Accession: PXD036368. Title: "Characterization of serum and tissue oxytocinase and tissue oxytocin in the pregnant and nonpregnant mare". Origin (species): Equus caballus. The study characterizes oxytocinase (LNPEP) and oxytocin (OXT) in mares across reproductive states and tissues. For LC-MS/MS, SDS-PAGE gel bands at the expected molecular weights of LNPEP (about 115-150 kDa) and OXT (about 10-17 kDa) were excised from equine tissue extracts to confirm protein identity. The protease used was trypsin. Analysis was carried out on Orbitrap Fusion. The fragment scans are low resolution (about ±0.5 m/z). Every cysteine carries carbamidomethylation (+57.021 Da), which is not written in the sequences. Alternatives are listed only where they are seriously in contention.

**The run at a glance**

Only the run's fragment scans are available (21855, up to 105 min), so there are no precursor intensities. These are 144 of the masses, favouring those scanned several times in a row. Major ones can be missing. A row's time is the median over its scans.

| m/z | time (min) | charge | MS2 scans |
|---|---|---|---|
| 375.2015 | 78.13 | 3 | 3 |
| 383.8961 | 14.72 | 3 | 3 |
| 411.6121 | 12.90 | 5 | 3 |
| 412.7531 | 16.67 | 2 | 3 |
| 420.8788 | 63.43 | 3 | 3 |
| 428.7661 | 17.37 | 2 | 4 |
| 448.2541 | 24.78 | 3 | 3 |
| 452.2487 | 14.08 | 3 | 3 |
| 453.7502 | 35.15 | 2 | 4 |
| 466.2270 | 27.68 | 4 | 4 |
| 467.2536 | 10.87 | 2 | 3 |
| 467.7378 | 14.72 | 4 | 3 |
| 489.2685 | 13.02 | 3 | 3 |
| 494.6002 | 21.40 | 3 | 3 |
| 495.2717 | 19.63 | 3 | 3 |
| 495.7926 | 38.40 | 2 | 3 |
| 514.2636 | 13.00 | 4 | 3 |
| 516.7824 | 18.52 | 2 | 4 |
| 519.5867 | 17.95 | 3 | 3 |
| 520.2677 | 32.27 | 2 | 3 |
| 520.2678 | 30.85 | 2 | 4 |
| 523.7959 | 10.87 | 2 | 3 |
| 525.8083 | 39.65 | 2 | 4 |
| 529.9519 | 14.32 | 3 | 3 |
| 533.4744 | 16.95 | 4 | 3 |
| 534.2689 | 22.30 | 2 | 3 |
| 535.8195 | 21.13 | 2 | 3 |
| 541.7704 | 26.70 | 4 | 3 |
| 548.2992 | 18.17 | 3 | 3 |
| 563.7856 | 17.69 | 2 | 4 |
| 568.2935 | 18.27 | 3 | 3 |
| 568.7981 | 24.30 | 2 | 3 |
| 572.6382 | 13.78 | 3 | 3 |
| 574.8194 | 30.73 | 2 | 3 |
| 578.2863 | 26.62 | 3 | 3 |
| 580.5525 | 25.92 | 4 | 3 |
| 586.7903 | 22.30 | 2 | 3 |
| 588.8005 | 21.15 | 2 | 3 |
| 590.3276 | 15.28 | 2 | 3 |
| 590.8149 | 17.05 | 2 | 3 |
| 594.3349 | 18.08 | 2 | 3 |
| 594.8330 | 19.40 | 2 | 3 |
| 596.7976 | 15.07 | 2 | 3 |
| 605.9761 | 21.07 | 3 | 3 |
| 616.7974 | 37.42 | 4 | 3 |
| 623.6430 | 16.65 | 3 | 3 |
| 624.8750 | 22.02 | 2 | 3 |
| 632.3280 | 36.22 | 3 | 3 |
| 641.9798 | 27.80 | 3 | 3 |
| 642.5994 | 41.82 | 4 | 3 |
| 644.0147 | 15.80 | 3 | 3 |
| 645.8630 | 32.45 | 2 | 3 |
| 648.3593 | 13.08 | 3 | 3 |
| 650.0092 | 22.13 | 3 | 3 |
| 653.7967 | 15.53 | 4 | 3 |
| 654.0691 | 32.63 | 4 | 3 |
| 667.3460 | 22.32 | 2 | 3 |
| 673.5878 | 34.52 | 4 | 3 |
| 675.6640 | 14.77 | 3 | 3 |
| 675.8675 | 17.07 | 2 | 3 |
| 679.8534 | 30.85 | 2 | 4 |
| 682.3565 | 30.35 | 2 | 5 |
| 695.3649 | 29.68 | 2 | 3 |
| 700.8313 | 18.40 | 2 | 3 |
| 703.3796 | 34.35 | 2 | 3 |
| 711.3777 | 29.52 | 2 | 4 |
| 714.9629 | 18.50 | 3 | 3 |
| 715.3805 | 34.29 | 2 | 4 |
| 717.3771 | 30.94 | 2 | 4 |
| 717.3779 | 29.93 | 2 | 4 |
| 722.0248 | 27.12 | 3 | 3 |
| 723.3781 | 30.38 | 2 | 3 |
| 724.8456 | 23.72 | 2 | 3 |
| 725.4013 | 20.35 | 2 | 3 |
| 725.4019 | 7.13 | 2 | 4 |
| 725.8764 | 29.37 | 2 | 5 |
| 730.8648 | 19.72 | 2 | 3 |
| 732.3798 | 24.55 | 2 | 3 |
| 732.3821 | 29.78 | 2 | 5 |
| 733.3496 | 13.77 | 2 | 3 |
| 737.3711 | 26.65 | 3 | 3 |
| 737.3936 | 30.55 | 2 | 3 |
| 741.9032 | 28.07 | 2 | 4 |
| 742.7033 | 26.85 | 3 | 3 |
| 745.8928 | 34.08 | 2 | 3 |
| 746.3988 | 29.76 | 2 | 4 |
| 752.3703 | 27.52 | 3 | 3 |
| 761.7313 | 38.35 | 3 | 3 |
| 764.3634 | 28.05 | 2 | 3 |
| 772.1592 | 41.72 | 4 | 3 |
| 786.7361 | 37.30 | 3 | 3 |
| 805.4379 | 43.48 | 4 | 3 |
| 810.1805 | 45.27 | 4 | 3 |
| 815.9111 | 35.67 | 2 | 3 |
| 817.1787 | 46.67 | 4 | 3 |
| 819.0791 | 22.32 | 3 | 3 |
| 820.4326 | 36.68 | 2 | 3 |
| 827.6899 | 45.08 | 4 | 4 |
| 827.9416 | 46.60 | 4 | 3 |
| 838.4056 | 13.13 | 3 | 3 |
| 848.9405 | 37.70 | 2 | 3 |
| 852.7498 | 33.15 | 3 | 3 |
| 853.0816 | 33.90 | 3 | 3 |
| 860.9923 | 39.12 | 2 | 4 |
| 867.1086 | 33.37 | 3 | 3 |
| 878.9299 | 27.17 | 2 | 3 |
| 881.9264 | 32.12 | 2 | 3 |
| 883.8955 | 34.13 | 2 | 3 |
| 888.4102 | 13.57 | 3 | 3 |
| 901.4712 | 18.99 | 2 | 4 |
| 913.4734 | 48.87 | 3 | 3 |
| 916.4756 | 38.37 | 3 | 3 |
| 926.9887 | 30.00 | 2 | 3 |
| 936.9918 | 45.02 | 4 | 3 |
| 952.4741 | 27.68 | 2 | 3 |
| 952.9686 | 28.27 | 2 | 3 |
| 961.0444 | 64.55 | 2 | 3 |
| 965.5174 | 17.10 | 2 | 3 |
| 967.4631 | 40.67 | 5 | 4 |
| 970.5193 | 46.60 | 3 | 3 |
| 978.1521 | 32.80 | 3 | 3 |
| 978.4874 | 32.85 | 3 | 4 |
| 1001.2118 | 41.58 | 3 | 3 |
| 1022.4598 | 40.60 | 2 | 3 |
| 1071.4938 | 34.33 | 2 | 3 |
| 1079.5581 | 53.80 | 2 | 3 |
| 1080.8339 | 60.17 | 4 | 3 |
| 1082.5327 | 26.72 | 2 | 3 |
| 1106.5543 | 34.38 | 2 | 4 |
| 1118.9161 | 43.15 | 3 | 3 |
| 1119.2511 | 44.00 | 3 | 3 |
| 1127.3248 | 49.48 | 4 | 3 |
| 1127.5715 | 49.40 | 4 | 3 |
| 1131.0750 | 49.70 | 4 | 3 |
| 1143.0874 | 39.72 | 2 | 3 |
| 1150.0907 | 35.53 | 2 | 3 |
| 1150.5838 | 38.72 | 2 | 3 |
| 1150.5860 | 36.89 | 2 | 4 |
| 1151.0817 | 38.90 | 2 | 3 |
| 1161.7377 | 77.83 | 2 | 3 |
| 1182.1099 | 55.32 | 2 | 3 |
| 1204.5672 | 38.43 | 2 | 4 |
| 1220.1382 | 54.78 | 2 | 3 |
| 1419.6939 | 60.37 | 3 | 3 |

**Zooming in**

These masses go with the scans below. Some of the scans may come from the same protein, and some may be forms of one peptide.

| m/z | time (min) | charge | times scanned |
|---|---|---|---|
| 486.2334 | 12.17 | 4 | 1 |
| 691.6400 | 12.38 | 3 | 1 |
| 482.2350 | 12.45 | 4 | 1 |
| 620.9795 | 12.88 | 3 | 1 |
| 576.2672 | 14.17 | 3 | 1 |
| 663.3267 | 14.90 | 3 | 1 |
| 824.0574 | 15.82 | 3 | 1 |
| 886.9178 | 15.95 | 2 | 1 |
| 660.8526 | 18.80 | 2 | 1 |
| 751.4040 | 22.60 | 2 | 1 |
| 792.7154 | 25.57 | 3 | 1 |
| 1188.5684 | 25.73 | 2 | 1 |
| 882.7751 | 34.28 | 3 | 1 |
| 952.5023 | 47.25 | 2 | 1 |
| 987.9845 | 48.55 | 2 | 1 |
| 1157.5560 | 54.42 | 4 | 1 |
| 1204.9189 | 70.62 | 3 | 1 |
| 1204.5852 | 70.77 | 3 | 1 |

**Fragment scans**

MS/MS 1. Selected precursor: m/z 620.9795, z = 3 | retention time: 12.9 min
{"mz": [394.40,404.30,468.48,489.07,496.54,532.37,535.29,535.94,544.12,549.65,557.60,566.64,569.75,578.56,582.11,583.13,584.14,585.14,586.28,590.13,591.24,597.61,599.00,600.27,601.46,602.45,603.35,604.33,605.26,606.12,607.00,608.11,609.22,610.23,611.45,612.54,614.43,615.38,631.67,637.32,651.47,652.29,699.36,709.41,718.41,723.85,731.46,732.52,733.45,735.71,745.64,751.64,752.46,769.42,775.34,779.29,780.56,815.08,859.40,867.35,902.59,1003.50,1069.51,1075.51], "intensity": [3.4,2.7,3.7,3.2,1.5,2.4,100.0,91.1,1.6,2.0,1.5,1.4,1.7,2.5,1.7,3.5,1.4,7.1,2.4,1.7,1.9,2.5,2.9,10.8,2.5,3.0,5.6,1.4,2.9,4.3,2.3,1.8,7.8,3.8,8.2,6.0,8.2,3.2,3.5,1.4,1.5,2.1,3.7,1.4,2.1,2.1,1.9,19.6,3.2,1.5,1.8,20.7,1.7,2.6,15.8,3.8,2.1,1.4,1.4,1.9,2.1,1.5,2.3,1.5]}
Interpreted peaks:
b5: 600.27
b5 M+1: 601.46
y5: 602.45
b6: 699.36
y7-H2O: 769.42
Call: DRVNDVCTNGQDLVKK
Probability: 0.90
Source protein: Spectrin alpha chain, non-erythrocytic 1 (SPTAN1, F6UPN4)

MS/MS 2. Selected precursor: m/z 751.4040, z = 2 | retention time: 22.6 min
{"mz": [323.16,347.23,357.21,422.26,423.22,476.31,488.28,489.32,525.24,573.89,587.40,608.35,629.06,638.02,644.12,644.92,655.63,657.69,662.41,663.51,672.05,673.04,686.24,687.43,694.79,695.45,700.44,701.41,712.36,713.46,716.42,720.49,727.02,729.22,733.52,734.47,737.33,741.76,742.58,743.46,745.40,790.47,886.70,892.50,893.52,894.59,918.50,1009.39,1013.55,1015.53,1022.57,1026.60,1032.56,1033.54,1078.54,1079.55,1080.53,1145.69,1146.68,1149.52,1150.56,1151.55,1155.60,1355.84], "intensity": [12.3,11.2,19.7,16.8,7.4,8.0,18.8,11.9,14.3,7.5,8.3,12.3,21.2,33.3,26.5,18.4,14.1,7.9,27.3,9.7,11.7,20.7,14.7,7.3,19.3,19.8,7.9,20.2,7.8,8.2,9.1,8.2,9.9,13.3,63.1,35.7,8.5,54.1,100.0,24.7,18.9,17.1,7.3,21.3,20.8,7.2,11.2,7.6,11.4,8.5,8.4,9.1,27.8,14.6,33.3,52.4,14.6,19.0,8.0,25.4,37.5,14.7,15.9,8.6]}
Interpreted peaks:
y3: 347.23
b3: 357.21
y4: 476.31
y10^2: 638.02
y5: 662.41
y5 M+1: 663.51
b6: 712.36
precursor-H2O^2: 742.58
y6: 790.47
y7: 918.50
b8-NH3: 1009.39
y8-NH3: 1015.53
b8: 1026.60
y8: 1032.56
y8 M+1: 1033.54
y9: 1145.69
y9 M+1: 1146.68
b9: 1155.60
b11: 1355.84
Call: LNELNQKWESLK
Probability: 0.99
Source protein: Spectrin alpha chain, non-erythrocytic 1 (SPTAN1, F6UPN4)

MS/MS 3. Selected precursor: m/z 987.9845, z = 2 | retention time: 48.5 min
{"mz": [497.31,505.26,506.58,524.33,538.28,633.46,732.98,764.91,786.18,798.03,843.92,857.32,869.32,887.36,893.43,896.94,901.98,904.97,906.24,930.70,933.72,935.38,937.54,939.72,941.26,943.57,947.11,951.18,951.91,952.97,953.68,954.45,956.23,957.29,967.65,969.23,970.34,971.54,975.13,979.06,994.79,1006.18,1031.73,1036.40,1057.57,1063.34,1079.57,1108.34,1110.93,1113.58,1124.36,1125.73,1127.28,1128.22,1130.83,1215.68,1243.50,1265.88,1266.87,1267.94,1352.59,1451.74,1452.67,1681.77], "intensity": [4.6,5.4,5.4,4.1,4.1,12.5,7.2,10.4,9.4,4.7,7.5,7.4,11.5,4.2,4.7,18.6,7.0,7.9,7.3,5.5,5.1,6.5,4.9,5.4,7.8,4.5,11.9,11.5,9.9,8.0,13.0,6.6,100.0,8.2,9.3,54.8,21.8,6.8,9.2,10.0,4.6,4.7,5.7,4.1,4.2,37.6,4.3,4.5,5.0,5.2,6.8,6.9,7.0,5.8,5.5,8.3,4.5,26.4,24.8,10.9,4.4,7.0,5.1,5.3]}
Interpreted peaks:
y4: 524.33
y12^2: 764.91
precursor-H2O^2: 979.06
b9: 1079.57
b11: 1352.59
b12: 1451.74
b12 M+1: 1452.67
b14: 1681.77
Call: FLADFRDLTSWVTEM(+15.99)K
Probability: 0.90
Source protein: Spectrin alpha chain, non-erythrocytic 1 (SPTAN1, F6UPN4)

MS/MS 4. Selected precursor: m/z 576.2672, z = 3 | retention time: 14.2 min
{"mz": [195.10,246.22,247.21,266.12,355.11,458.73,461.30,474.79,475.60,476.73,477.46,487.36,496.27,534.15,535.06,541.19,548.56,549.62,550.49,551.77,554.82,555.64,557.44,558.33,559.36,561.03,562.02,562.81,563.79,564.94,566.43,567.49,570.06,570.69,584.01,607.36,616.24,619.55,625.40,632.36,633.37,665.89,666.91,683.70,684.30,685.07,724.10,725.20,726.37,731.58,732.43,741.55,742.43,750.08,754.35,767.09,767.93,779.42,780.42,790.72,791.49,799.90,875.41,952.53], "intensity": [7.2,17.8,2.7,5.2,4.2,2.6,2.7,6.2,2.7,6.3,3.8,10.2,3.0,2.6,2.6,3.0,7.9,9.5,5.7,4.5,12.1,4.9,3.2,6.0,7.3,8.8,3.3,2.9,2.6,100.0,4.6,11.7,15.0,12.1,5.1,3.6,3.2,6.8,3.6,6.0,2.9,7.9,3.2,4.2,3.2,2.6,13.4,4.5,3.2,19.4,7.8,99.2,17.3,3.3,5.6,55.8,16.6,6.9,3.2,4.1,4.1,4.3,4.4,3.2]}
Interpreted peaks:
b2: 195.10
y2: 246.22
b3: 266.12
y8^2: 458.73
b9^2: 474.79
y9^2: 487.36
b5: 496.27
y5: 561.03
y5 M+1: 562.02
precursor-H2O^3: 570.69
b6: 625.40
y6: 632.36
y6 M+1: 633.37
y12^2: 665.89
y13^2: 731.58
b14^2: 741.55
b7: 754.35
y14^2: 767.09
y7: 779.42
y7 M+1: 780.42
Call: GHAMVEEGHFAAEDVK
Probability: 0.99
Source protein: Spectrin alpha chain, non-erythrocytic 1 (SPTAN1, F6UPN4)

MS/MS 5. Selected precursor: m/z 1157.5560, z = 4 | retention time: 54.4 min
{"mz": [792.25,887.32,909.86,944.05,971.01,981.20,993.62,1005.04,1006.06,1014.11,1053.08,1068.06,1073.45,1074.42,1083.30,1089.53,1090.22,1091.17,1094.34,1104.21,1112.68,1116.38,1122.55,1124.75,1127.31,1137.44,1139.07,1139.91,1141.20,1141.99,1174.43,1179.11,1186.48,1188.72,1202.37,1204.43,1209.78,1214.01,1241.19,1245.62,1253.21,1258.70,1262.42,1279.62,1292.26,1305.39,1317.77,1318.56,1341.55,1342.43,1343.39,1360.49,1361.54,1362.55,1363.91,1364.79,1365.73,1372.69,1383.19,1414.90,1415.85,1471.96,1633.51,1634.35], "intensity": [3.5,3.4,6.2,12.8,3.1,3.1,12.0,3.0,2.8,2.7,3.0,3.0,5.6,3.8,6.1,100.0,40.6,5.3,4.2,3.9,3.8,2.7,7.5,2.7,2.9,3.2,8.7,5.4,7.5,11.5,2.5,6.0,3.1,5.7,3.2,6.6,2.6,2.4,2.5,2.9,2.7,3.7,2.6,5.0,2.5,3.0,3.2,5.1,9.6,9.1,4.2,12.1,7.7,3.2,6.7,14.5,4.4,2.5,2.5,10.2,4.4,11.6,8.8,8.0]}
Interpreted peaks: -
Call: unidentified

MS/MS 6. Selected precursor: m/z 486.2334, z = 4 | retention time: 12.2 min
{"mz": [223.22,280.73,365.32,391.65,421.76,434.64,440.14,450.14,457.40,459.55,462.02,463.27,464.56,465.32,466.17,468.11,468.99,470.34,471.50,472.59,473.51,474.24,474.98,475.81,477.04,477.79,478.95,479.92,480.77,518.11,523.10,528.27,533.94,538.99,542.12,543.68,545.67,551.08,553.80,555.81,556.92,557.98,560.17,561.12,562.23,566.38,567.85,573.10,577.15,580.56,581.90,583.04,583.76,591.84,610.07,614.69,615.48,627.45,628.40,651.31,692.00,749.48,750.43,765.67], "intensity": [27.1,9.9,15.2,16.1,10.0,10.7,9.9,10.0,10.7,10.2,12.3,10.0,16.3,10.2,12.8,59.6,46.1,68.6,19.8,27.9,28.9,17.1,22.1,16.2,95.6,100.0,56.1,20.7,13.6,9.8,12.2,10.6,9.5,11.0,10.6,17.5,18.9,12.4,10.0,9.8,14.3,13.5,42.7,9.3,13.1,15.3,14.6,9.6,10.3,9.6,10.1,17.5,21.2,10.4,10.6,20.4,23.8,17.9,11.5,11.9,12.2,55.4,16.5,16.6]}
Interpreted peaks:
y13^3: 477.79
y5: 560.17
y5 M+1: 561.12
b11^2: 591.84
b12^2: 627.45
y12^2: 651.31
b13^2: 692.00
b14^2: 749.48
y14^2: 765.67
Call: GHAM(+15.99)VEEGHFAAEDVKAK
Probability: 0.99
Source protein: Spectrin alpha chain, non-erythrocytic 1 (SPTAN1, F6UPN4)

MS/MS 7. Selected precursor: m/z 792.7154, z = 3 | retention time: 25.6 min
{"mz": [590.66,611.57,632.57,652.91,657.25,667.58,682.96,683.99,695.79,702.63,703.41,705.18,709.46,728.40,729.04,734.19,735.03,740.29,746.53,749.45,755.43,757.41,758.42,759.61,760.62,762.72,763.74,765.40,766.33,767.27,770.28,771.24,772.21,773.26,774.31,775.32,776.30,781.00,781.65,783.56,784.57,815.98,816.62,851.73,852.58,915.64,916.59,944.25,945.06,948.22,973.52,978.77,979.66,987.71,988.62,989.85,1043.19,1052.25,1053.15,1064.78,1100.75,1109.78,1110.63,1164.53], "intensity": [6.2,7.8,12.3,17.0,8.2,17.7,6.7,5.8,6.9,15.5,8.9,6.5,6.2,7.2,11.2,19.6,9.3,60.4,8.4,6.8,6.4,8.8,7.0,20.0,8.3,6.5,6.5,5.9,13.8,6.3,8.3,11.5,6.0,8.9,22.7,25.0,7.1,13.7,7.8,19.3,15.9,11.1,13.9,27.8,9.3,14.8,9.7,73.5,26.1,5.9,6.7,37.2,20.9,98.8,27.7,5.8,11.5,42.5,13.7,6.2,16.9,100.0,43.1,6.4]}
Interpreted peaks:
b7-H2O: 657.25
y12^2: 667.58
y21^3: 740.29
y14^2: 759.61
y16^2: 851.73
y17^2: 915.64
y18^2: 944.25
y19^2: 987.71
y20^2: 1052.25
y21^2: 1109.78
Call: SADESGQALLAAGHYASDEVKEK
Probability: 0.99
Source protein: Spectrin alpha chain, non-erythrocytic 1 (SPTAN1, F6UPN4)

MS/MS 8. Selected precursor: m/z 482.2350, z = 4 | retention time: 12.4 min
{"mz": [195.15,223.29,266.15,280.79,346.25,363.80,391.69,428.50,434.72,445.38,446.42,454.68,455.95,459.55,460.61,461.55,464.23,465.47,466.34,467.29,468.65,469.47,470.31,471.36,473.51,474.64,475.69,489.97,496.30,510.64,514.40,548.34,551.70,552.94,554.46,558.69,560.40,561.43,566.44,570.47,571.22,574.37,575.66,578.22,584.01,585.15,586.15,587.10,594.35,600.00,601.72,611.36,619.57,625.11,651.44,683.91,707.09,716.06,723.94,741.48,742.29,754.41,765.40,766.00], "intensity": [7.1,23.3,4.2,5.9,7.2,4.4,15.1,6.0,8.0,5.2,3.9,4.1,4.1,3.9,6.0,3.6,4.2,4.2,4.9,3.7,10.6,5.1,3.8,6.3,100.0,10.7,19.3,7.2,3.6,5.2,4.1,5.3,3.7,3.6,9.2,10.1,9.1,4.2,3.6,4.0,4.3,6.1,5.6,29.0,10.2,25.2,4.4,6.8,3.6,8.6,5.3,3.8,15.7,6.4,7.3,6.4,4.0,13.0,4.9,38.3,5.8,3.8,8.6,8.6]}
Against scan 6, this peptide measures about 15.99 Da lighter. The peaks in common include scan 6's y5 and y14^2. Moved by the same mass, divided by the ion's charge: that scan's b11^2 to 584.01, b12^2 to 619.57, b14^2 to 741.48.
Interpreted peaks:
b2: 195.15
y4^2: 223.29
b3: 266.15
y3: 346.25
y11^3: 391.69
y12^3: 434.72
y4: 445.38
b5: 496.30
y15^3: 554.46
y10^2: 558.69
y5: 560.40
y5 M+1: 561.43
b11^2: 584.01
b12^2: 619.57
y13^2: 716.06
b14^2: 741.48
b7: 754.41
y14^2: 765.40
Call: GHAMVEEGHFAAEDVKAK
Probability: 0.99
Source protein: Spectrin alpha chain, non-erythrocytic 1 (SPTAN1, F6UPN4)

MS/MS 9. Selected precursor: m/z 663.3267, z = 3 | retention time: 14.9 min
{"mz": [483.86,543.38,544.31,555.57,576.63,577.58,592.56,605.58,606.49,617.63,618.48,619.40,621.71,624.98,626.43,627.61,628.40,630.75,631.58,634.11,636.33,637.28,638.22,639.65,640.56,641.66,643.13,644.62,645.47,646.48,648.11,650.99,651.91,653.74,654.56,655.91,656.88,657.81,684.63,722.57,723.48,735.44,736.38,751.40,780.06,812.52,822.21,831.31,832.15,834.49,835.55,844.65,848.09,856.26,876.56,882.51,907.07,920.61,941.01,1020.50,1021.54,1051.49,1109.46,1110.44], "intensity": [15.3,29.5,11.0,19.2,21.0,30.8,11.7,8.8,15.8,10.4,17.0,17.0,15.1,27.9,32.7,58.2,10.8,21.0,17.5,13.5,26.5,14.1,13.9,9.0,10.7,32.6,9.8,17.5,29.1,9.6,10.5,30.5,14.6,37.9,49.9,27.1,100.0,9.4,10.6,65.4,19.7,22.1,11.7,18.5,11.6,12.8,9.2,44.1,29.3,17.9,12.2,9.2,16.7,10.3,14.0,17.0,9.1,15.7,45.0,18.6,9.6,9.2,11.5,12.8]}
Interpreted peaks: -
Call: unidentified

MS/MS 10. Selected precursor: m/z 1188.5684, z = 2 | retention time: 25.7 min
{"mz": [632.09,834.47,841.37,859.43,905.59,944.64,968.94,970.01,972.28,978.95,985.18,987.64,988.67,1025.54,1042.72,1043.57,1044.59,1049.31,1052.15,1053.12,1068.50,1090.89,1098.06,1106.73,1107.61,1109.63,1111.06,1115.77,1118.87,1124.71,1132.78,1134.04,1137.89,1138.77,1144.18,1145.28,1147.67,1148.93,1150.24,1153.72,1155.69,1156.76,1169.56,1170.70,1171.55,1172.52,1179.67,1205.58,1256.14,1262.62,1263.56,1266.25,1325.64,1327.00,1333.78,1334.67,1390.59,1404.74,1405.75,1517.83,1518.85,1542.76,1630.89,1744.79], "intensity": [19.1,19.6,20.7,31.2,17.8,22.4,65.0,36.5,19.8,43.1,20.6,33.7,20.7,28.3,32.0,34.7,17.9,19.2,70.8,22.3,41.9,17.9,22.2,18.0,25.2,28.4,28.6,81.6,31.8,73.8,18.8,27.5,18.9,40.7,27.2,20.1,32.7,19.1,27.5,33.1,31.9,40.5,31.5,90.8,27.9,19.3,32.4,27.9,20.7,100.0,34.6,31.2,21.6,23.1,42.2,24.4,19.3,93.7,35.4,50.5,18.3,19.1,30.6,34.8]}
Same neutral mass as scan 7, at another charge and at about the same time. Shared peaks include that scan's y19^2, y20^2 and y21^2.
Interpreted peaks:
y11^2: 632.09
y7: 834.47
b9-H2O: 841.37
b9: 859.43
y8: 905.59
y19^2: 987.64
b11-H2O: 1025.54
b11: 1043.57
b11 M+1: 1044.59
y20^2: 1052.15
y9: 1068.50
y21^2: 1109.63
b22^2: 1115.77
precursor-H2O^2: 1179.67
y10: 1205.58
y11: 1262.62
y11 M+1: 1263.56
y12: 1333.78
y12 M+1: 1334.67
y13: 1404.74
y13 M+1: 1405.75
y14: 1517.83
y14 M+1: 1518.85
b16: 1542.76
y15: 1630.89
b18: 1744.79
Call: SADESGQALLAAGHYASDEVKEK
Probability: 0.99
Source protein: Spectrin alpha chain, non-erythrocytic 1 (SPTAN1, F6UPN4)

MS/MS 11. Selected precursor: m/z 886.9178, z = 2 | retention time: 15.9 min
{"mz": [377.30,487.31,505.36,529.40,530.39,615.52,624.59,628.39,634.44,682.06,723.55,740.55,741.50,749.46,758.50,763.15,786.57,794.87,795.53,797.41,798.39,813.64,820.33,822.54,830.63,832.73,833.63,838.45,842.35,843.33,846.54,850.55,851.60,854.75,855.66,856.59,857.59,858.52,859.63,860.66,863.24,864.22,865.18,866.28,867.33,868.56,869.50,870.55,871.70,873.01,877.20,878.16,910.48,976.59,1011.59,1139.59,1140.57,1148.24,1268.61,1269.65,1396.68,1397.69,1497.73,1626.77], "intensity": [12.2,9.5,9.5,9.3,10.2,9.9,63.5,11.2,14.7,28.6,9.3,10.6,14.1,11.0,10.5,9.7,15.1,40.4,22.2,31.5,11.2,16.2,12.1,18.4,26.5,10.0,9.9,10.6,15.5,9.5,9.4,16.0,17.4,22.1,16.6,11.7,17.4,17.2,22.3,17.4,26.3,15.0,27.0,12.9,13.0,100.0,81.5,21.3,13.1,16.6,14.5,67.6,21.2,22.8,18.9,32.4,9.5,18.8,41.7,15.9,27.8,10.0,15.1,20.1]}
Interpreted peaks:
y3: 377.30
y4-H2O: 487.31
y4: 505.36
y10^2: 624.59
y5: 634.44
y11^2: 682.06
y13^2: 794.87
b7: 797.41
b7 M+1: 798.39
y14^2: 830.63
precursor-H2O^2: 878.16
b8: 910.48
y8: 976.59
b9: 1011.59
b10: 1139.59
b10 M+1: 1140.57
b11: 1268.61
b11 M+1: 1269.65
b12: 1396.68
b12 M+1: 1397.69
b13: 1497.73
b14: 1626.77
Call: (+42.01)-AAPEDRDLTQEQTEK
Probability: 0.99
Source protein: FAS-associated factor 2 (FAF2, A0A9L0QZW6)

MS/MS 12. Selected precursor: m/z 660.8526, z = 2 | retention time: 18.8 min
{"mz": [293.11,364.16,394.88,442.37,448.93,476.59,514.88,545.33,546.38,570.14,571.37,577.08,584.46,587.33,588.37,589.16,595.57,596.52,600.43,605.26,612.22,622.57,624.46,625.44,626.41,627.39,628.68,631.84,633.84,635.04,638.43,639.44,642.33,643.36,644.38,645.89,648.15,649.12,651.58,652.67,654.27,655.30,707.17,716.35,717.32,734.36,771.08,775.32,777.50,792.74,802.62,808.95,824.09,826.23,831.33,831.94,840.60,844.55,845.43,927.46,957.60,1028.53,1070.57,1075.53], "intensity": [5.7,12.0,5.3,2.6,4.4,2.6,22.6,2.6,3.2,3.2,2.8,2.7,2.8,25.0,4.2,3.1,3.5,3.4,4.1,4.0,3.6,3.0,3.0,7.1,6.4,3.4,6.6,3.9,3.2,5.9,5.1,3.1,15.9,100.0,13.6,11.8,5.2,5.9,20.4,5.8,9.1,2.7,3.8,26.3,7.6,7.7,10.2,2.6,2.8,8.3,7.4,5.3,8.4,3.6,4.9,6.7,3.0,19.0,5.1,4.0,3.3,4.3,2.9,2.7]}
Interpreted peaks:
b2: 293.11
b3: 364.16
y9^2: 514.88
y5: 587.33
b5: 605.26
y6: 716.35
b6: 734.36
b7: 831.33
y7: 844.55
y7 M+1: 845.43
y8: 957.60
y9: 1028.53
b9: 1075.53
Call: YEALKEPMIAR
Probability: 0.99
Source protein: Spectrin alpha chain, non-erythrocytic 1 (SPTAN1, F6UPN4)

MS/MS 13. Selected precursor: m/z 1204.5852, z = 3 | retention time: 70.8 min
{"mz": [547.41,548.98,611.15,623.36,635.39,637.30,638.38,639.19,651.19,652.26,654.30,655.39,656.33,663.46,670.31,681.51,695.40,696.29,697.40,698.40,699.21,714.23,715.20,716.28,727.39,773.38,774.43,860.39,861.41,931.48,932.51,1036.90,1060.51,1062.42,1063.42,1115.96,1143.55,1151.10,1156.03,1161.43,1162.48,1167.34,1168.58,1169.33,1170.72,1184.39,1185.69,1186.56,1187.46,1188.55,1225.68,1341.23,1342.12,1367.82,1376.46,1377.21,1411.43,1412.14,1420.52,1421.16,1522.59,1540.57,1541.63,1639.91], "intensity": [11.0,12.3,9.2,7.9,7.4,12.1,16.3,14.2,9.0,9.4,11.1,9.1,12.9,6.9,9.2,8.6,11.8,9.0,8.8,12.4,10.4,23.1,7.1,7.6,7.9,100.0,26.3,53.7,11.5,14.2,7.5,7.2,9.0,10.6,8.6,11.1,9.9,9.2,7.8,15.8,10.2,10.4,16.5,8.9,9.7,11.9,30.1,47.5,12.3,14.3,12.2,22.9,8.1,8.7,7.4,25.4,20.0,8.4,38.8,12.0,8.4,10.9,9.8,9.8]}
Interpreted peaks:
y4: 547.41
y6: 773.38
y6 M+1: 774.43
y7: 860.39
y7 M+1: 861.41
y8: 931.48
y8 M+1: 932.51
y19^2: 1036.90
y9: 1060.51
b9: 1062.42
b9 M+1: 1063.42
b10-H2O: 1143.55
b21^2: 1156.03
b10: 1161.43
b10 M+1: 1162.48
y21^2: 1168.58
y10: 1188.55
b24^2: 1341.23
b25-H2O^2: 1367.82
b25^2: 1376.46
b26^2: 1420.52
b13-H2O: 1522.59
b13: 1540.57
b13 M+1: 1541.63
Call: SLSEECQEVVDTYGSSILSLLLQEASPELVCR
Probability: 0.90
Source protein: Prosaposin (PSAP, F6YQM5)

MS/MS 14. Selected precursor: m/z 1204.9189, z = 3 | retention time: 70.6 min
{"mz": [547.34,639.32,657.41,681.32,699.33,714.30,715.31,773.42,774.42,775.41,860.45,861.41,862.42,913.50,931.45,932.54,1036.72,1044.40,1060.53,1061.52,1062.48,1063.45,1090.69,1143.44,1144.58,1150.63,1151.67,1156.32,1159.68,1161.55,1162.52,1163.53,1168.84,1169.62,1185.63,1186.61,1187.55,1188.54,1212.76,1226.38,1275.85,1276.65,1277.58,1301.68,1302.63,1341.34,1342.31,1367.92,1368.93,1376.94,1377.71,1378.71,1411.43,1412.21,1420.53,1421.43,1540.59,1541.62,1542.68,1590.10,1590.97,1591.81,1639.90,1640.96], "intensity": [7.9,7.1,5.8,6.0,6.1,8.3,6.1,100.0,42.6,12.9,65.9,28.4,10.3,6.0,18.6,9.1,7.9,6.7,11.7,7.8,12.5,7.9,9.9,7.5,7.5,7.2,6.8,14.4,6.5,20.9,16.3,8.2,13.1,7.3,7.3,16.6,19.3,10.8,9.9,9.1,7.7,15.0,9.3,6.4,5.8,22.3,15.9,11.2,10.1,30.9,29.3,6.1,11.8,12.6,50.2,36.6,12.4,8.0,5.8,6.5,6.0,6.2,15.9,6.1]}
Interpreted peaks:
y4: 547.34
y6: 773.42
y6 M+1: 774.42
y7: 860.45
y7 M+1: 861.41
y8-H2O: 913.50
y8: 931.45
y8 M+1: 932.54
y19^2: 1036.72
b9-H2O: 1044.40
y9: 1060.53
y9 M+1: 1061.52
b9: 1062.48
b9 M+1: 1063.45
b20-H2O^2: 1090.69
b10-H2O: 1143.44
b21^2: 1156.32
y21-H2O^2: 1159.68
b10: 1161.55
b10 M+1: 1162.52
y21^2: 1168.84
y10: 1188.54
b22^2: 1212.76
y22^2: 1226.38
y23^2: 1275.85
b11 or b23^2: 1276.65
y11: 1301.68
y11 M+1: 1302.63
b24^2: 1341.34
b25-H2O^2: 1367.92
b25^2: 1376.94
b26-H2O^2: 1411.43
b26^2: 1420.53
b13: 1540.59
b13 M+1: 1541.62
Call: SLSEECQEVVDTYGSSILSLLLQEASPELVCR at M+1
Probability: 0.90
Source protein: Prosaposin (PSAP, F6YQM5)

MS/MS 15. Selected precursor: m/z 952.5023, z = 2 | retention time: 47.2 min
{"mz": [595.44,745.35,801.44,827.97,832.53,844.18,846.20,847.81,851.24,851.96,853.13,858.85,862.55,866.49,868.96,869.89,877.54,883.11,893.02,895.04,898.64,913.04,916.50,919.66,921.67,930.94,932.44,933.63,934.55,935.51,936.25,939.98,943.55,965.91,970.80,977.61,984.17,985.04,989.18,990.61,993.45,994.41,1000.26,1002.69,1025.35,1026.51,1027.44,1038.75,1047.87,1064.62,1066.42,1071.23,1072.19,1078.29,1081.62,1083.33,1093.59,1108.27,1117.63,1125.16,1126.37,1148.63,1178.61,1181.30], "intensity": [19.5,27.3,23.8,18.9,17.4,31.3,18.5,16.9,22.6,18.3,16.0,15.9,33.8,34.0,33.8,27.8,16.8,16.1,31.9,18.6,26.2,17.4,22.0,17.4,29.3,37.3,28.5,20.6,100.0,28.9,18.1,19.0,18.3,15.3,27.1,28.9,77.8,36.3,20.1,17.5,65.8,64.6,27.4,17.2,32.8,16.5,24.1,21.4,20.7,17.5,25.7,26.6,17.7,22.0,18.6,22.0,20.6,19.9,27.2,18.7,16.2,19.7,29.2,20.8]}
Interpreted peaks:
b6-H2O: 595.44
y14^2: 866.49
precursor-H2O^2: 943.55
y7: 977.61
y8: 1064.62
y9: 1178.61
Call: GDILTLLNSTNKDWWK
Probability: 0.30
Alternative assignments: another sequence or form (0.70)
Source protein: Spectrin alpha chain, non-erythrocytic 1 (SPTAN1, F6UPN4), if the peptide is right

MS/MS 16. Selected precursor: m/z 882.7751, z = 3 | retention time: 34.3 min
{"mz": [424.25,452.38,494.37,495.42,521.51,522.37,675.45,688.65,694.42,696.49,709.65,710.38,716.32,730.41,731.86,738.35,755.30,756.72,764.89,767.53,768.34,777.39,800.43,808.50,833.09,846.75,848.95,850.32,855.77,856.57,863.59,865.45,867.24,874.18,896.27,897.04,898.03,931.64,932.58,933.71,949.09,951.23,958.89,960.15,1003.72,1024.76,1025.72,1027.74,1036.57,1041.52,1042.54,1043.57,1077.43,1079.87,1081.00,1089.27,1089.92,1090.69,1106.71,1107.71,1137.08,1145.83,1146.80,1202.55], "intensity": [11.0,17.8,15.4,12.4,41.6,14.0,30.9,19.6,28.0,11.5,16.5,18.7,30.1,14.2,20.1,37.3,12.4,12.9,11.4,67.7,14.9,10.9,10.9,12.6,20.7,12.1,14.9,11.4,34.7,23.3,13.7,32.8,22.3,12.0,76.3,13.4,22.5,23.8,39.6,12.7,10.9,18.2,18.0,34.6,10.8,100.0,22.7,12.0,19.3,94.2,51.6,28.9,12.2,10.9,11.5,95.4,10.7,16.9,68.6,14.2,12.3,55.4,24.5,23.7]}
Interpreted peaks:
y10^2: 675.45
b6-H2O: 710.38
y11^2: 731.86
y12^2: 767.53
y6: 808.50
b15^2: 855.77
y15^2: 896.27
y16^2: 960.15
y17^2: 1024.76
y18^2: 1089.27
y19^2: 1145.83
Call: ENLLEEQGSIALRQEQIDNQYR
Probability: 0.99
Source protein: a variant or close relative of Spectrin alpha chain, non-erythrocytic 1 (SPTAN1, F6UPN4)

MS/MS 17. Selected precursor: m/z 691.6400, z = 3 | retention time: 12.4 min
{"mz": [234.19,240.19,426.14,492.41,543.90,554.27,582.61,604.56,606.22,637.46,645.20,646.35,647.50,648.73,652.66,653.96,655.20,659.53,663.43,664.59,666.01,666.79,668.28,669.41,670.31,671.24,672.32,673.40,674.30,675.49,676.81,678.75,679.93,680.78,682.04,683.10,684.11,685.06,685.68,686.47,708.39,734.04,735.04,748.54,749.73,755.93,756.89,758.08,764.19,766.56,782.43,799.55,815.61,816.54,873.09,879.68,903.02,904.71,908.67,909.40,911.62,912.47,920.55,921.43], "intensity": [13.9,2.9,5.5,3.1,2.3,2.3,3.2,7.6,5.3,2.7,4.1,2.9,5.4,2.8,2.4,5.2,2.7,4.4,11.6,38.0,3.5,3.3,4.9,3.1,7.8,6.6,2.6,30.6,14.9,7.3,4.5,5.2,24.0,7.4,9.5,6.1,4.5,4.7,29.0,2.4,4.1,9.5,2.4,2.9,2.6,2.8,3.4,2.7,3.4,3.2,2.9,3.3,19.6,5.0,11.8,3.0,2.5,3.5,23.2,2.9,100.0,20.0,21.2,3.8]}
Interpreted peaks:
y2: 234.19
y11^2: 653.96
precursor-H2O^3: 685.68
y6: 708.39
y12^2: 734.04
y13^2: 815.61
y14^2: 873.09
y15^2: 908.67
b15-H2O^2: 911.62
b15^2: 920.55
Call: EQADYCVSHM(+15.99)KPYVDSK
Probability: 0.99
Source protein: Spectrin alpha chain, non-erythrocytic 1 (SPTAN1, F6UPN4)

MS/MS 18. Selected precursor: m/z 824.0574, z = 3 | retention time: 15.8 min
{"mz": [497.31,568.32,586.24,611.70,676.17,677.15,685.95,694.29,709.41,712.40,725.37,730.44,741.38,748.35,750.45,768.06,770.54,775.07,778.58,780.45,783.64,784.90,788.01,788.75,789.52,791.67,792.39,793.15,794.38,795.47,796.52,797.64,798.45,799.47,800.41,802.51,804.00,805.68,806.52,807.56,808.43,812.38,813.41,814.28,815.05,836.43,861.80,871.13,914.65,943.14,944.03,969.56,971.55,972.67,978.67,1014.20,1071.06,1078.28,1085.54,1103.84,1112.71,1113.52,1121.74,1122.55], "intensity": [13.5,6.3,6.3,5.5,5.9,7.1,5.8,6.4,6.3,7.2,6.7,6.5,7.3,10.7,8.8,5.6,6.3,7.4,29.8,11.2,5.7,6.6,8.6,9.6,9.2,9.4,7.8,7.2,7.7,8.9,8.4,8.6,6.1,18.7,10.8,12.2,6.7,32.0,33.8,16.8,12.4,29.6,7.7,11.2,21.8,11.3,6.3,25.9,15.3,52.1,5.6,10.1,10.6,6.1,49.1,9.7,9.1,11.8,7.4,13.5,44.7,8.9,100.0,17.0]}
Interpreted peaks:
b5-H2O: 497.31
b6-H2O: 568.32
b6: 586.24
b14^2: 685.95
b8-H2O: 712.40
b8: 730.44
y22^3 or b22^3: 748.35
b15^2: 750.45
y7: 799.47
y7 M+1: 800.41
b17^2: 836.43
y16^2: 871.13
y8 or y17^2: 914.65
y18^2: 943.14
y9: 971.55
y9 M+1: 972.67
y19^2: 978.67
y20^2: 1014.20
y21^2: 1071.06
b21^2: 1078.28
b22-H2O^2 or y22-H2O^2: 1112.71
y22^2 or b22^2: 1121.74
Call: EVTNAAGSPEQKGTEGDPKEESPL
Probability: 0.99
Source protein: Monocarboxylate transporter 1 (SLC16A1, A0A3Q2HUY7)

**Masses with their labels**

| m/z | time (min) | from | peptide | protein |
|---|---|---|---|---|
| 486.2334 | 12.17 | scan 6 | GHAM(+15.99)VEEGHFAAEDVKAK | SPTAN1 |
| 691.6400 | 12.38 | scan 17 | EQADYCVSHM(+15.99)KPYVDSK | SPTAN1 |
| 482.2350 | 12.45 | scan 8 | GHAMVEEGHFAAEDVKAK | SPTAN1 |
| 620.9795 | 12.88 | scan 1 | DRVNDVCTNGQDLVKK | SPTAN1 |
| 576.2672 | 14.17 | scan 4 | GHAMVEEGHFAAEDVK | SPTAN1 |
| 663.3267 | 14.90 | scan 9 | unknown | - |
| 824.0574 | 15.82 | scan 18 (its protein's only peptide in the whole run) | EVTNAAGSPEQKGTEGDPKEESPL | SLC16A1 (rests on one peptide) |
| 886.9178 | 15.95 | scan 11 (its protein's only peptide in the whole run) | (+42.01)-AAPEDRDLTQEQTEK | FAF2 (rests on one peptide) |
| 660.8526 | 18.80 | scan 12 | YEALKEPMIAR | SPTAN1 |
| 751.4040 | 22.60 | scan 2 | LNELNQKWESLK | SPTAN1 |
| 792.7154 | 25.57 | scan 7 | SADESGQALLAAGHYASDEVKEK | SPTAN1 |
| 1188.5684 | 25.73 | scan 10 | SADESGQALLAAGHYASDEVKEK | SPTAN1 |
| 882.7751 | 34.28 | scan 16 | ENLLEEQGSIALRQEQIDNQYR | a variant or close relative of SPTAN1 |
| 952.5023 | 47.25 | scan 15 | GDILTLLNSTNKDWWK (only a guess) | SPTAN1, if the peptide is right |
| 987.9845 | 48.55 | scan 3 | FLADFRDLTSWVTEM(+15.99)K | SPTAN1 |
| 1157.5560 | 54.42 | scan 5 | unknown | - |
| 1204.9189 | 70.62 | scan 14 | SLSEECQEVVDTYGSSILSLLLQEASPELVCR at M+1 | PSAP |
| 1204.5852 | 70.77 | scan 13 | SLSEECQEVVDTYGSSILSLLLQEASPELVCR | PSAP |

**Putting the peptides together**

- Scans 1, 2, 3, 4, 6, 7, 8, 10, 12, 16 and 17: 9 peptides of Spectrin alpha chain, non-erythrocytic 1 (SPTAN1, F6UPN4) or of its close relatives. Scan 15 may belong here too.